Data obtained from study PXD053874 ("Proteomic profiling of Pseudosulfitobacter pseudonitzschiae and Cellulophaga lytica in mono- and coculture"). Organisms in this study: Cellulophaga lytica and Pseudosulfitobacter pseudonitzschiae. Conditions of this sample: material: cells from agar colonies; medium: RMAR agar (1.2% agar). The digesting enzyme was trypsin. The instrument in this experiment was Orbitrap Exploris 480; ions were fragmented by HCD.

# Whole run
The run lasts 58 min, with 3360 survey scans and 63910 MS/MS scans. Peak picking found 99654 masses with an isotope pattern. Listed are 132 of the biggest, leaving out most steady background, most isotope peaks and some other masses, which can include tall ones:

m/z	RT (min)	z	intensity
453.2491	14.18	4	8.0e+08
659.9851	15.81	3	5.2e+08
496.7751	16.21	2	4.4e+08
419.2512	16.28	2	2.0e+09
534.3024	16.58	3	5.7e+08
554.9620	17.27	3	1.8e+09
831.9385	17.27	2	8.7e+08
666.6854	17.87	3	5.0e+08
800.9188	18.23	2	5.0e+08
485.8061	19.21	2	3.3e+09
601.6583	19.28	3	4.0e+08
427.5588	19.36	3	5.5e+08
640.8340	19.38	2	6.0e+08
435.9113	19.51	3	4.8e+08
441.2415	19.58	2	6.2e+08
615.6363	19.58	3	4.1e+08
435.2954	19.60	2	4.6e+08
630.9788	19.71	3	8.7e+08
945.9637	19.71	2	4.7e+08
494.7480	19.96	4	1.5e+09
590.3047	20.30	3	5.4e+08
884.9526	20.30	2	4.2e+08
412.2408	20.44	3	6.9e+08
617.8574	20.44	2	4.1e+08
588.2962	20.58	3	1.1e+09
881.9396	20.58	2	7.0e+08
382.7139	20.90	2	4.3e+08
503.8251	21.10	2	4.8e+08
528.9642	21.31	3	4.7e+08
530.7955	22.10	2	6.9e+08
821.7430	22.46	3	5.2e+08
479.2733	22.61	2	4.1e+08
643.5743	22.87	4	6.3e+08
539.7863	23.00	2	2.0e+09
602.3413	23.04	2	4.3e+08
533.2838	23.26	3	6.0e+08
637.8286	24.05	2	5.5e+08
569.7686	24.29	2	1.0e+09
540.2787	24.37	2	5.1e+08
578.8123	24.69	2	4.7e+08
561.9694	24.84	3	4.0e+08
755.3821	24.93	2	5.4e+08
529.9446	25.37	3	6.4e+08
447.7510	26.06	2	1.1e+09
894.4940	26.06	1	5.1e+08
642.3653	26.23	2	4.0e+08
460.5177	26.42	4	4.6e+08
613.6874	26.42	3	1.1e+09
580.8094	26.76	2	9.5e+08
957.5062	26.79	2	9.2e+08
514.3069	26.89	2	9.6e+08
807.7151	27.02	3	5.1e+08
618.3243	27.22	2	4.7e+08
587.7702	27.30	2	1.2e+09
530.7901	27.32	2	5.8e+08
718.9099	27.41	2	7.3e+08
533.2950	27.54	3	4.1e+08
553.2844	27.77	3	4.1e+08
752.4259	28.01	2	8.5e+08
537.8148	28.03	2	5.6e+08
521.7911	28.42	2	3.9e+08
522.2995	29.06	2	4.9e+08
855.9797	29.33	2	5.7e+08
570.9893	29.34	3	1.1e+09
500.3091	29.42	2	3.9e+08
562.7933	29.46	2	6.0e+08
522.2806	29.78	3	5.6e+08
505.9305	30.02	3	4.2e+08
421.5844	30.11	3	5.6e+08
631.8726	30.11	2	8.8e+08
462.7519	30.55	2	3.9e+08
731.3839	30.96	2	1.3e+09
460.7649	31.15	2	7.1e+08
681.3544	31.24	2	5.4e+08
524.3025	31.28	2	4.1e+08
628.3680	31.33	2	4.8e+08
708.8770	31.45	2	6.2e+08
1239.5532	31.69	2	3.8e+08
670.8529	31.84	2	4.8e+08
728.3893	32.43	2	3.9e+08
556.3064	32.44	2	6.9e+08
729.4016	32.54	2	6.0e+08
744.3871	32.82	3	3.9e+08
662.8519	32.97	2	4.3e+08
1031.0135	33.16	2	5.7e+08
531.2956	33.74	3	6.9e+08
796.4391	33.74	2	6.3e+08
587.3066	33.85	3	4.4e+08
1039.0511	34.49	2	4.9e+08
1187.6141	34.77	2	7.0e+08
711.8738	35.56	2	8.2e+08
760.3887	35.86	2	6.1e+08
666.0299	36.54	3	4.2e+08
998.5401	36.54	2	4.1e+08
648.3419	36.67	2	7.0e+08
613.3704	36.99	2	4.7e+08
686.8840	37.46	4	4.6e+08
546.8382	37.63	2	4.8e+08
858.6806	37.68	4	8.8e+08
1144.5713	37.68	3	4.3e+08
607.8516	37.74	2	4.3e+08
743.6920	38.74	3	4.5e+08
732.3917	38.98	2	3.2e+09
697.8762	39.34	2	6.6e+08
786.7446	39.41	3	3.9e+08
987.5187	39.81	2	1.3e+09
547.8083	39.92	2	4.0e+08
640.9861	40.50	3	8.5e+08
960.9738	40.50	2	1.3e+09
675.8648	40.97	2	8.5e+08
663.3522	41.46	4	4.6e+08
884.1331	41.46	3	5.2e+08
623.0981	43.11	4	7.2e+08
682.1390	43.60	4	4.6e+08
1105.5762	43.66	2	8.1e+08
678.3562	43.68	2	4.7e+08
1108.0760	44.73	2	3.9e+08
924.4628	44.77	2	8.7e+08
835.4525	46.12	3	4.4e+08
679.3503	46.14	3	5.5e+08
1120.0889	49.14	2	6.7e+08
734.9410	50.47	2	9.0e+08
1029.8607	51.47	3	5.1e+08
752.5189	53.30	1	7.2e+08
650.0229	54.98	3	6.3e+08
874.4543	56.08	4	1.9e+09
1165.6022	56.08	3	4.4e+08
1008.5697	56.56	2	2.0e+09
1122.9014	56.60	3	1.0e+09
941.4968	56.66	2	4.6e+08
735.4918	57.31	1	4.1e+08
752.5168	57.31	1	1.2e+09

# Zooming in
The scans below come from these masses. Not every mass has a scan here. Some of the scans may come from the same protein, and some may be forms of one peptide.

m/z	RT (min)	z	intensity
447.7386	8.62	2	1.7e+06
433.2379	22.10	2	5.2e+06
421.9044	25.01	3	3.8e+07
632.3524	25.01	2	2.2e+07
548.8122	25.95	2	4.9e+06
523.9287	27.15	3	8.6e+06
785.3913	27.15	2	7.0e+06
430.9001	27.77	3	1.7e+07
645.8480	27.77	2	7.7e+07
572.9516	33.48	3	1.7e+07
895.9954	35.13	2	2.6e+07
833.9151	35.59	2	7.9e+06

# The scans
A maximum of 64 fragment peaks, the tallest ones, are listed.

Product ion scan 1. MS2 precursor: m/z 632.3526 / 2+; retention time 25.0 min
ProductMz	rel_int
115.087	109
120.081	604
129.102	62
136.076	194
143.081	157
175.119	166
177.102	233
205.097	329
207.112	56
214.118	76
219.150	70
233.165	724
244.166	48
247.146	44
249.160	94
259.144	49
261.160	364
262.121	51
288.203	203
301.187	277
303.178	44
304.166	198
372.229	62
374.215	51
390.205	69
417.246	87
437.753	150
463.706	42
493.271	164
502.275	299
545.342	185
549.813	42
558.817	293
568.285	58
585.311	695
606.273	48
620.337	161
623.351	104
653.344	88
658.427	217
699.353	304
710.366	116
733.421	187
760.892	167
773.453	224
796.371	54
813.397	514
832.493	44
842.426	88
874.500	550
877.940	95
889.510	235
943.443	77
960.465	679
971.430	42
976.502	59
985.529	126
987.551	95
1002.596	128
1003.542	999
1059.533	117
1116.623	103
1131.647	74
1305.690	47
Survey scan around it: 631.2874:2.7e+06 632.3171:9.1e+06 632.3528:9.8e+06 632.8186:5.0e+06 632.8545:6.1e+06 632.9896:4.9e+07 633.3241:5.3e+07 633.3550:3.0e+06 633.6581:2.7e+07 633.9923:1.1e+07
Explained peaks: 175.119 y1 +R; 288.203 y2 +I; 417.246 y3 +E; 545.342 y4 +K; 658.427 y5 +I; 773.453 y6 +D; 874.500 y7 +T; 437.753 y7²⁺; 1003.542 y8 +E; 502.275 y8²⁺; 1116.623 y9 +L; 558.817 y9²⁺; 261.160 b2 +FL; 390.205 b3 +E; 606.273 b5 +TD; 976.502 b8 +IKE; 985.529 y8-H2O; 493.271 y8-H2O²⁺; 549.813 y9-H2O²⁺; 233.165 a2; 623.351 p-H2O²⁺; 120.081 F immonium
Shortlist:
1. FLETDIKEIR [near certain, 99%]
From: UDP-glucose 4-epimerase (Celly_2633, F0R9V5)
Likely co-fragmented peptide: GFVFNNPNAQR/2 at m/z 632.32, with 205.097 b2; 303.178 y2; 304.166 b3; 374.215 y3; 585.311 y5; 699.353 y6; 813.397 y7; 960.465 y8; 1059.533 y9

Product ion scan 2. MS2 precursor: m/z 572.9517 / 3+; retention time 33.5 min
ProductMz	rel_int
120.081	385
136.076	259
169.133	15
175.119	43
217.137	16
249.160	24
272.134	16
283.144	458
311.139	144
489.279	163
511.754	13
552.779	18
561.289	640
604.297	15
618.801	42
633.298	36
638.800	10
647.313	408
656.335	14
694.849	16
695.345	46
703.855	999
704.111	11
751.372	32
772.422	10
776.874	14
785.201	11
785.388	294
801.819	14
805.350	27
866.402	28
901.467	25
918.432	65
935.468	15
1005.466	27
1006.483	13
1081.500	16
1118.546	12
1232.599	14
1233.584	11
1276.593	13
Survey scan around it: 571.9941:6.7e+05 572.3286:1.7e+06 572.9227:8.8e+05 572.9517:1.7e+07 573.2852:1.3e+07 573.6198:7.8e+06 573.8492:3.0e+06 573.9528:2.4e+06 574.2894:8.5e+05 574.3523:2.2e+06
Explained peaks: 175.119 y1 +R; 489.279 y4 +SIN; 751.372 y6 +FD; 866.402 y7 +D; 511.754 y8²⁺ +R; 561.289 y9²⁺ +V; 618.801 y10²⁺ +D; 647.313 y11²⁺ +G; 703.855 y12²⁺ +I; 785.388 y13²⁺ +Y; 311.139 b2 +FY; 695.345 b6; 272.134 y2-NH3; 1005.466 y8-NH3; 552.779 y9-NH3²⁺; 1276.593 y11-NH3; 638.800 y11-NH3²⁺; 694.849 y12-H2O²⁺; 776.874 y13-NH3²⁺; 283.144 a2; 120.081 F immonium; 136.076 Y immonium
Shortlist:
1. FYIGDVRDFDSINR [near certain, 99%]
From: UDP-glucose 4-epimerase (Celly_2633, F0R9V5)

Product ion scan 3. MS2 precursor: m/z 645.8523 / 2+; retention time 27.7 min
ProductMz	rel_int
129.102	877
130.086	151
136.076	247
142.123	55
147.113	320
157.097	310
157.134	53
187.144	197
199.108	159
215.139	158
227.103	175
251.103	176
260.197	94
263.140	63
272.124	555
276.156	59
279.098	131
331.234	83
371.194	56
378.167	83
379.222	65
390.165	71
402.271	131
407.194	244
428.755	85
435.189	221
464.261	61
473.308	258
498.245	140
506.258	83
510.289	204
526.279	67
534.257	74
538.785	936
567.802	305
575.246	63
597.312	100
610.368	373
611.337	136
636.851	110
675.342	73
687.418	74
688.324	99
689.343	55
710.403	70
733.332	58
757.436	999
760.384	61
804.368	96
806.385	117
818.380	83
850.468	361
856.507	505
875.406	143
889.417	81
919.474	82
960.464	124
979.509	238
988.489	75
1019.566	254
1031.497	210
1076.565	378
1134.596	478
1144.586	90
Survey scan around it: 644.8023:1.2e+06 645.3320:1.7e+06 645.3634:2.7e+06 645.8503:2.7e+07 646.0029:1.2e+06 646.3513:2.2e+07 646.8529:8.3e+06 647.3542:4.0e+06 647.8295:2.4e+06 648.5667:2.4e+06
Explained peaks: 147.113 y1 +K; 260.197 y2 +L; 331.234 y3 +A; 402.271 y4 +A; 473.308 y5 +A; 610.368 y6 +H; 757.436 y7 +F; 379.222 y7²⁺; 856.507 y8 +V; 428.755 y8²⁺; 1019.566 y9 +Y; 510.289 y9²⁺; 1134.596 y10 +D; 567.802 y10²⁺; 157.097 b2 +GV; 272.124 b3 +D; 435.189 b4 +Y; 534.257 b5 +V; 818.380 b7 +FH; 889.417 b8 +A; 960.464 b9 +A; 1031.497 b10 +A; 1144.586 b11 +L; 130.086 y1-NH3; 129.102 a2; 407.194 a4; 506.258 a5; 251.103 internal DY-CO; 263.140 internal YV; 279.098 internal DY; 378.167 internal VDY; 136.076 Y immonium
Shortlist:
1. GVDYVFHAAALK [very likely, 90%]
From: UDP-glucose 4-epimerase (Celly_2633, F0R9V5)

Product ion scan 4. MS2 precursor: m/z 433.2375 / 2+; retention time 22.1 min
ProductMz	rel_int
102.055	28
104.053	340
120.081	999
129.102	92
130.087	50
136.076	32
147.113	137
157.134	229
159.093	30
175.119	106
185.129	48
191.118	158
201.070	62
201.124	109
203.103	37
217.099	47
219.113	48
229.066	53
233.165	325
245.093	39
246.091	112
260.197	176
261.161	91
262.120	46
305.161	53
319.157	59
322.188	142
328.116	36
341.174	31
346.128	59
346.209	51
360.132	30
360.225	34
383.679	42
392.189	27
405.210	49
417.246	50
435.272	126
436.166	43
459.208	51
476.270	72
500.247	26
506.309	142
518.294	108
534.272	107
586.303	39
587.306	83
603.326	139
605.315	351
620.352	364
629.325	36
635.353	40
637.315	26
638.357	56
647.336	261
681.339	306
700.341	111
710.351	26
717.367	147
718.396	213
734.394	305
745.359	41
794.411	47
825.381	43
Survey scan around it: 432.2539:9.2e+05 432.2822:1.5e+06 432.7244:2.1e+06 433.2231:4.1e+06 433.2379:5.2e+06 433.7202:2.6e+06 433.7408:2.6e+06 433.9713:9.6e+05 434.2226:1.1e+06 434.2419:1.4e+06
Relative to scan 1, the neutral mass is about 398.23 Da lighter. Recurring here: scan 1's b2. Moved by the same mass: scan 1's y4 to 147.113 (y1 here), y5 to 260.197 (y2 here), y7 to 476.270 (y4 here), y8 to 605.315 (y5 here), y9 to 718.396 (y6 here).
Explained peaks: 147.113 y1 +K; 260.197 y2 +I; 476.270 y4 +TD; 605.315 y5 +E; 718.396 y6 +L; 261.161 b2 +FL; 129.102 y1-H2O; 130.087 y1-NH3; 587.306 y5-H2O; 233.165 a2; 459.208 internal LETD; 102.055 E immonium; 120.081 F immonium
Shortlist:
1. FLETDIK [near certain, 99%]
From: UDP-glucose 4-epimerase (Celly_2633, F0R9V5)
Likely co-fragmented peptide: MNNAIFR/2 at m/z 433.22, with 175.119 y1; 246.091 b2; 322.188 y2; 360.132 b3; 435.272 y3; 506.309 y4; 620.352 y5; 734.394 y6

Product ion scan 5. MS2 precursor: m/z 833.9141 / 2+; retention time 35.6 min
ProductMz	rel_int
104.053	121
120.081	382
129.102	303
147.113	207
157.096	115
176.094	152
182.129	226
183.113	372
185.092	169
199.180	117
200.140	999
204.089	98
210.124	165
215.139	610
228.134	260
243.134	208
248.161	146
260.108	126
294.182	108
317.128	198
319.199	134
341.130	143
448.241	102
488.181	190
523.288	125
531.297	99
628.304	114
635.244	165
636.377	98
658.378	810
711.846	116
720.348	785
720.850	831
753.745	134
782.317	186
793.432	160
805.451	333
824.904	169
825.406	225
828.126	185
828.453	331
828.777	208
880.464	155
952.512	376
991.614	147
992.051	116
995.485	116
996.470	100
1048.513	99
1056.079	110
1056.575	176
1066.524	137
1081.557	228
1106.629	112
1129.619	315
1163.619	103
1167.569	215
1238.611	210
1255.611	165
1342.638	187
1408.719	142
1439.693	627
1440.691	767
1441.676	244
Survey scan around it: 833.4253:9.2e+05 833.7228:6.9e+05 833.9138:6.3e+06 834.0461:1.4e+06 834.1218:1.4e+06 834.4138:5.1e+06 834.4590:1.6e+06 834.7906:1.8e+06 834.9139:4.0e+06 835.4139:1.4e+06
Explained peaks: 147.113 y1 +K; 248.161 y2 +T; 319.199 y3 +A; 448.241 y4 +E; 658.378 y6 +PL; 805.451 y7 +F; 952.512 y8 +F; 1081.557 y9 +E; 1255.611 y10 +C[+71.0371]; 628.304 y10²⁺; 1342.638 y11 +S; 1439.693 y12 +P; 720.348 y12²⁺; 228.134 b2 +QV; 129.102 y1-H2O; 210.124 b2-H2O; 200.140 a2; 824.904 p-H2O²⁺; 825.406 p-NH3²⁺; 157.096 internal PS-CO; 185.092 internal PS; 215.139 internal LE-CO; 243.134 internal LE; 488.181 internal PSC[+71.0371]E; 782.317 internal PSC[+71.0371]EFF; 120.081 F immonium; 720.850 y12²⁺+i; 1440.691 y12+i
Shortlist:
1. QVPSC[+71.0371]EFFPLEATK [very likely, 90%]
From: UDP-glucose 4-epimerase (Celly_2633, F0R9V5)

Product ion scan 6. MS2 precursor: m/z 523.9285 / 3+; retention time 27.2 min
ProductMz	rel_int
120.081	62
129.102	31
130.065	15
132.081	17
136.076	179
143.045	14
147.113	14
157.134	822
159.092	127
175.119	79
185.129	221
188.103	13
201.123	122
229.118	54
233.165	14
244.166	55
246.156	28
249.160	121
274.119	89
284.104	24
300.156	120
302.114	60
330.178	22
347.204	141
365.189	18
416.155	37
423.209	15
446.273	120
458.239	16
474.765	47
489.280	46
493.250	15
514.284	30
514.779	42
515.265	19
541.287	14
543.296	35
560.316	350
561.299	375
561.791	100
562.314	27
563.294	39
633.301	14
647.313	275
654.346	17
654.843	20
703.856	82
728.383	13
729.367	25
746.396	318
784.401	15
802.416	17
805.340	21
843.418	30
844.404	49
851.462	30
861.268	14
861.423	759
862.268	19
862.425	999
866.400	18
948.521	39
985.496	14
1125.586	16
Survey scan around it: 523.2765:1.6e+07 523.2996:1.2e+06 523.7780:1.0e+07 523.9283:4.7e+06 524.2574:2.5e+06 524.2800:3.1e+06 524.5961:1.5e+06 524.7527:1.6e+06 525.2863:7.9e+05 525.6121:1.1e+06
Compared with scan 2, this peptide measures about 147.07 Da lighter. Recurring here: scan 2's y1, y4, y7, y11²⁺ and y12²⁺.
Explained peaks: 175.119 y1 +R; 489.280 y4 +SIN; 866.400 y7 +DFD; 647.313 y11²⁺; 703.856 y12²⁺ +I; 249.160 a2; 120.081 F immonium; 136.076 Y immonium
Shortlist:
1. YIGDVRDFDSINR [very likely, 90%]
From: UDP-glucose 4-epimerase (Celly_2633, F0R9V5)

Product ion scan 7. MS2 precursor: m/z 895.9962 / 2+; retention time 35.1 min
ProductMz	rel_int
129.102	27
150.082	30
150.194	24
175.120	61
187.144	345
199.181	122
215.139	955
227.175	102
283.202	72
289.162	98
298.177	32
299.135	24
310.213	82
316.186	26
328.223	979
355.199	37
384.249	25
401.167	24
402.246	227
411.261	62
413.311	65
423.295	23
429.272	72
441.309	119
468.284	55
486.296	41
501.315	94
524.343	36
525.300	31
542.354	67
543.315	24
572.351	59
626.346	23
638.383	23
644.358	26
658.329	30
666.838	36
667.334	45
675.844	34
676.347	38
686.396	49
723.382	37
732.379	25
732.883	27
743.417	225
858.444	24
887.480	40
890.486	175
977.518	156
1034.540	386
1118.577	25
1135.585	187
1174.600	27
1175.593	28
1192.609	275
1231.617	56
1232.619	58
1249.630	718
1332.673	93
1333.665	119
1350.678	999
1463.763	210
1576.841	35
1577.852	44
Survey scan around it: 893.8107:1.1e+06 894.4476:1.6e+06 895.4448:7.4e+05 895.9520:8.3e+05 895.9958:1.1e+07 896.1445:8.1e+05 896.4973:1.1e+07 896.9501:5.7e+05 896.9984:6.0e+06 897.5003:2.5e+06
Explained peaks: 175.120 y1 +R; 289.162 y2 +N; 402.246 y3 +L; 501.315 y4 +V; 572.351 y5 +A; 686.396 y6 +N; 743.417 y7 +G; 890.486 y8 +F; 977.518 y9 +S; 1034.540 y10 +G; 1135.585 y11 +T; 1192.609 y12 +G; 1249.630 y13 +G; 1350.678 y14 +T; 675.844 y14²⁺; 1463.763 y15 +I; 732.379 y15²⁺; 1576.841 y16 +L; 215.139 b2 +TL; 328.223 b3 +L; 441.309 b4 +I; 542.354 b5 +T; 1174.600 y12-H2O; 1175.593 y12-NH3; 1231.617 y13-H2O; 1332.673 y14-H2O; 666.838 y14-H2O²⁺; 667.334 y14-NH3²⁺; 723.382 y15-H2O²⁺; 310.213 b3-H2O; 423.295 b4-H2O; 524.343 b5-H2O; 638.383 b7-H2O; 187.144 a2; 413.311 a4; 887.480 p-NH3²⁺; 199.181 internal LL-CO; 227.175 internal LL; 676.347 y14²⁺+i; 732.883 y15²⁺+i; 1232.619 y13-H2O+i; 1333.665 y14-H2O+i; 1577.852 y16+i
Shortlist:
1. TLLITGGTGSFGNAVLNR [near certain, 99%]
From: UDP-glucose 4-epimerase (Celly_2633, F0R9V5)

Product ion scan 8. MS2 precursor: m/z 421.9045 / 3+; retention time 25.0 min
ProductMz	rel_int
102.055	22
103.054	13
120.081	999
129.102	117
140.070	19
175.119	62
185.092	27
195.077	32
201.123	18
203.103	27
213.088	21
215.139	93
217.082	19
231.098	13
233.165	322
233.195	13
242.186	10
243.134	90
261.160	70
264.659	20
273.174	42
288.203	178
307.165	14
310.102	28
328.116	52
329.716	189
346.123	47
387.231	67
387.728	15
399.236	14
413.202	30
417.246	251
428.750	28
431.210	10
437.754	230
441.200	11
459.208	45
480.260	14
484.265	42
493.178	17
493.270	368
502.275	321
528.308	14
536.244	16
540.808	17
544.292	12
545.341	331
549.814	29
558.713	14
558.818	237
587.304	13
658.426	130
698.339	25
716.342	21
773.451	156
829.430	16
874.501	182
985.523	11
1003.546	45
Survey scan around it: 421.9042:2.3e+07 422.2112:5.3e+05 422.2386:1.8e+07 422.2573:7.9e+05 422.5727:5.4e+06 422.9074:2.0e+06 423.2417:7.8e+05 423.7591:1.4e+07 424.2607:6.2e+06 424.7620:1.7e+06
The same neutral mass as scan 1, in a different charge state and at about the same time. Recurring here: that scan's y4, y5, y6, y7, y7²⁺, y8, y8²⁺ and y9²⁺.
Explained peaks: 175.119 y1 +R; 288.203 y2 +I; 417.246 y3 +E; 545.341 y4 +K; 273.174 y4²⁺; 658.426 y5 +I; 329.716 y5²⁺; 773.451 y6 +D; 387.231 y6²⁺; 874.501 y7 +T; 437.754 y7²⁺; 1003.546 y8 +E; 502.275 y8²⁺; 558.818 y9²⁺ +L; 261.160 b2 +FL; 399.236 y3-H2O; 264.659 y4-NH3²⁺; 428.750 y7-H2O²⁺; 493.270 y8-H2O²⁺; 549.814 y9-H2O²⁺; 233.165 a2; 203.103 internal ET-CO; 213.088 internal ET-H2O; 215.139 internal LE-CO; 217.082 internal TD; 231.098 internal ET; 242.186 internal IK; 243.134 internal LE; 328.116 internal ETD-H2O; 346.123 internal ETD; 459.208 internal LETD; 102.055 E immonium; 120.081 F immonium
Shortlist:
1. FLETDIKEIR [near certain, 99%]
From: UDP-glucose 4-epimerase (Celly_2633, F0R9V5)

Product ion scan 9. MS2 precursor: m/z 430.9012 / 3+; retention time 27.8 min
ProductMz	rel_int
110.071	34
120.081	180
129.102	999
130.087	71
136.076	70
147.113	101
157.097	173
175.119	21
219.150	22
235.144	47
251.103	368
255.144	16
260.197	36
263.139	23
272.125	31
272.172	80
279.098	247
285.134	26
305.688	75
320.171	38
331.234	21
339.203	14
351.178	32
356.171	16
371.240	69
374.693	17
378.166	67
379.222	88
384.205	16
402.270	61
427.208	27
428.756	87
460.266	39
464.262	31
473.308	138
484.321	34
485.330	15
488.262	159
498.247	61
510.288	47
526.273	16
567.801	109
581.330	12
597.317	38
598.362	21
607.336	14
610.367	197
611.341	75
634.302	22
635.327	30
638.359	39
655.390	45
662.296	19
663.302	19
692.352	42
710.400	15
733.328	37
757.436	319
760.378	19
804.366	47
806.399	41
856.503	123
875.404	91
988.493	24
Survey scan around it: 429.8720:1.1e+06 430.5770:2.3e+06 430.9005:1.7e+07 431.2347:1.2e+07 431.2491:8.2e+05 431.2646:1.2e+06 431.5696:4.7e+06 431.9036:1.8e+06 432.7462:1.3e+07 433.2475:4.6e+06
Same neutral mass as scan 3, at another charge and at about the same time. The peaks in common include scan 3's y5, y6, y7, y7²⁺, y8, y8²⁺, y9²⁺ and y10²⁺.
Explained peaks: 147.113 y1 +K; 260.197 y2 +L; 331.234 y3 +A; 402.270 y4 +A; 473.308 y5 +A; 610.367 y6 +H; 305.688 y6²⁺; 757.436 y7 +F; 379.222 y7²⁺; 856.503 y8 +V; 428.756 y8²⁺; 510.288 y9²⁺ +Y; 567.801 y10²⁺ +D; 157.097 b2 +GV; 272.125 b3 +D; 130.087 y1-NH3; 129.102 a2; 235.144 internal YV-CO; 251.103 internal DY-CO; 263.139 internal YV; 279.098 internal DY; 285.134 internal FH; 351.178 internal HAAA; 356.171 internal FHA; 378.166 internal VDY; 384.205 internal VFH; 427.208 internal FHAA; 110.071 H immonium; 120.081 F immonium; 136.076 Y immonium
Shortlist:
1. GVDYVFHAAALK [near certain, 99%]
From: UDP-glucose 4-epimerase (Celly_2633, F0R9V5)
Likely co-fragmented peptide: RYPAFGNLVPR/3 at m/z 430.58, with 175.119 y1; 272.172 y2; 320.171 b2; 371.240 y3; 484.321 y4; 488.262 b4; 635.327 b5; 655.390 y6; 692.352 b6; 806.399 b7

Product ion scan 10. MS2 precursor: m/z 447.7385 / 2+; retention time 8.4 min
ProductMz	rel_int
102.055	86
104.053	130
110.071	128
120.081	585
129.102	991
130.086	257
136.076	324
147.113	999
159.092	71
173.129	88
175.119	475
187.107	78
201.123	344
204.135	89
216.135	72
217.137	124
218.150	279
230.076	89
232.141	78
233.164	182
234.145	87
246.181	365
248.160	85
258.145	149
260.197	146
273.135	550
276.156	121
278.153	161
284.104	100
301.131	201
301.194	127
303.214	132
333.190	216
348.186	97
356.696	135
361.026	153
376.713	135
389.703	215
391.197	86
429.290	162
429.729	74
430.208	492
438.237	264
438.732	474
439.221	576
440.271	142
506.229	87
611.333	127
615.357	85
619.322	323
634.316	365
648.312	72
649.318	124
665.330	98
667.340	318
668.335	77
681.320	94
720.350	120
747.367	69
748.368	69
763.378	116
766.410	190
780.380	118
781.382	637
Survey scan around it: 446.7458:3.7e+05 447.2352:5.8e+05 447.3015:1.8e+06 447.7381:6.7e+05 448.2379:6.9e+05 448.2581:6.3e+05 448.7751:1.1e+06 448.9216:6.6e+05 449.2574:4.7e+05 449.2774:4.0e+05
Explained peaks: 147.113 y1 +K; 276.156 y2 +E; 634.316 y5 +SRD; 781.382 y6 +F; 391.197 y6²⁺; 348.186 b3 +IFS; 619.322 b5 +RD; 748.368 b6 +E; 129.102 y1-H2O; 130.086 y1-NH3; 258.145 y2-H2O; 763.378 y6-H2O; 233.164 a2; 438.732 p-H2O²⁺; 439.221 p-NH3²⁺; 102.055 E immonium; 120.081 F immonium
Shortlist:
1. IFSRDEK [likely, 70%]
From: UDP-glucose 4-epimerase (Celly_2633, F0R9V5), if the peptide is right

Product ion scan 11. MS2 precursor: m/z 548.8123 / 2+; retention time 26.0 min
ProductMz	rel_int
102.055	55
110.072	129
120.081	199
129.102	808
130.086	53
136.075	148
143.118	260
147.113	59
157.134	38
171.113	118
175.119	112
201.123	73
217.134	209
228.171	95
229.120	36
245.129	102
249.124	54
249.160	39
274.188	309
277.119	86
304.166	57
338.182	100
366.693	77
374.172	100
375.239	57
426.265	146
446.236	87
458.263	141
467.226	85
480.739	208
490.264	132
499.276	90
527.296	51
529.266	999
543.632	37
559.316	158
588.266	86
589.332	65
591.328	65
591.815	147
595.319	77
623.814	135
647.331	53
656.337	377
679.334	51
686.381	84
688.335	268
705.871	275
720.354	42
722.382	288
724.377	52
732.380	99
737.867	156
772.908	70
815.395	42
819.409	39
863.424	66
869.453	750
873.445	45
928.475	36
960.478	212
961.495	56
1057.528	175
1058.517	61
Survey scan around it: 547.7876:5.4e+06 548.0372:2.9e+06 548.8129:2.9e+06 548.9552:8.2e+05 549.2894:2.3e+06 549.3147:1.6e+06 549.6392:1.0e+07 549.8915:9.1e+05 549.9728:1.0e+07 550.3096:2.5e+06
Explained peaks: 175.119 y1 +R; 274.188 y2 +V; 446.236 y4 +GD; 559.316 y5 +I; 722.382 y6 +Y; 869.453 y7 +F; 499.276 y8²⁺ +K; 228.171 b2 +VK; 375.239 b3 +F; 120.081 F immonium; 136.075 Y immonium
Shortlist:
1. VKFYIGDVR [near certain, 99%]
From: UDP-glucose 4-epimerase (Celly_2633, F0R9V5)

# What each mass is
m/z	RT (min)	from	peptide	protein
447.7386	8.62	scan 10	IFSRDEK (uncertain)	UDP-glucose 4-epimerase (F0R9V5), if the peptide is right
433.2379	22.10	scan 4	FLETDIK	UDP-glucose 4-epimerase (F0R9V5)
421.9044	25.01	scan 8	FLETDIKEIR	UDP-glucose 4-epimerase (F0R9V5)
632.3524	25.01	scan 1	FLETDIKEIR	UDP-glucose 4-epimerase (F0R9V5)
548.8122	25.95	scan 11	VKFYIGDVR	UDP-glucose 4-epimerase (F0R9V5)
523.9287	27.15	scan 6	YIGDVRDFDSINR	UDP-glucose 4-epimerase (F0R9V5)
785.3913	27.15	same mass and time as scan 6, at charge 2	YIGDVRDFDSINR	UDP-glucose 4-epimerase (F0R9V5)
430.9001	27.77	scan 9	GVDYVFHAAALK	UDP-glucose 4-epimerase (F0R9V5)
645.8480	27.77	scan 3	GVDYVFHAAALK	UDP-glucose 4-epimerase (F0R9V5)
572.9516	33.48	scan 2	FYIGDVRDFDSINR	UDP-glucose 4-epimerase (F0R9V5)
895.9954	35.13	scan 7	TLLITGGTGSFGNAVLNR	UDP-glucose 4-epimerase (F0R9V5)
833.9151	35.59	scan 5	QVPSC[+71.0371]EFFPLEATK	UDP-glucose 4-epimerase (F0R9V5)

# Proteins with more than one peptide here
- Scans 1, 2, 3, 4, 5, 6, 7, 8, 9 and 11: 8 peptides of UDP-glucose 4-epimerase (Celly_2633, F0R9V5). These scans cover residues 6-33, 54-69 and 73-98 of its 334 residues. Scan 10 may belong here too.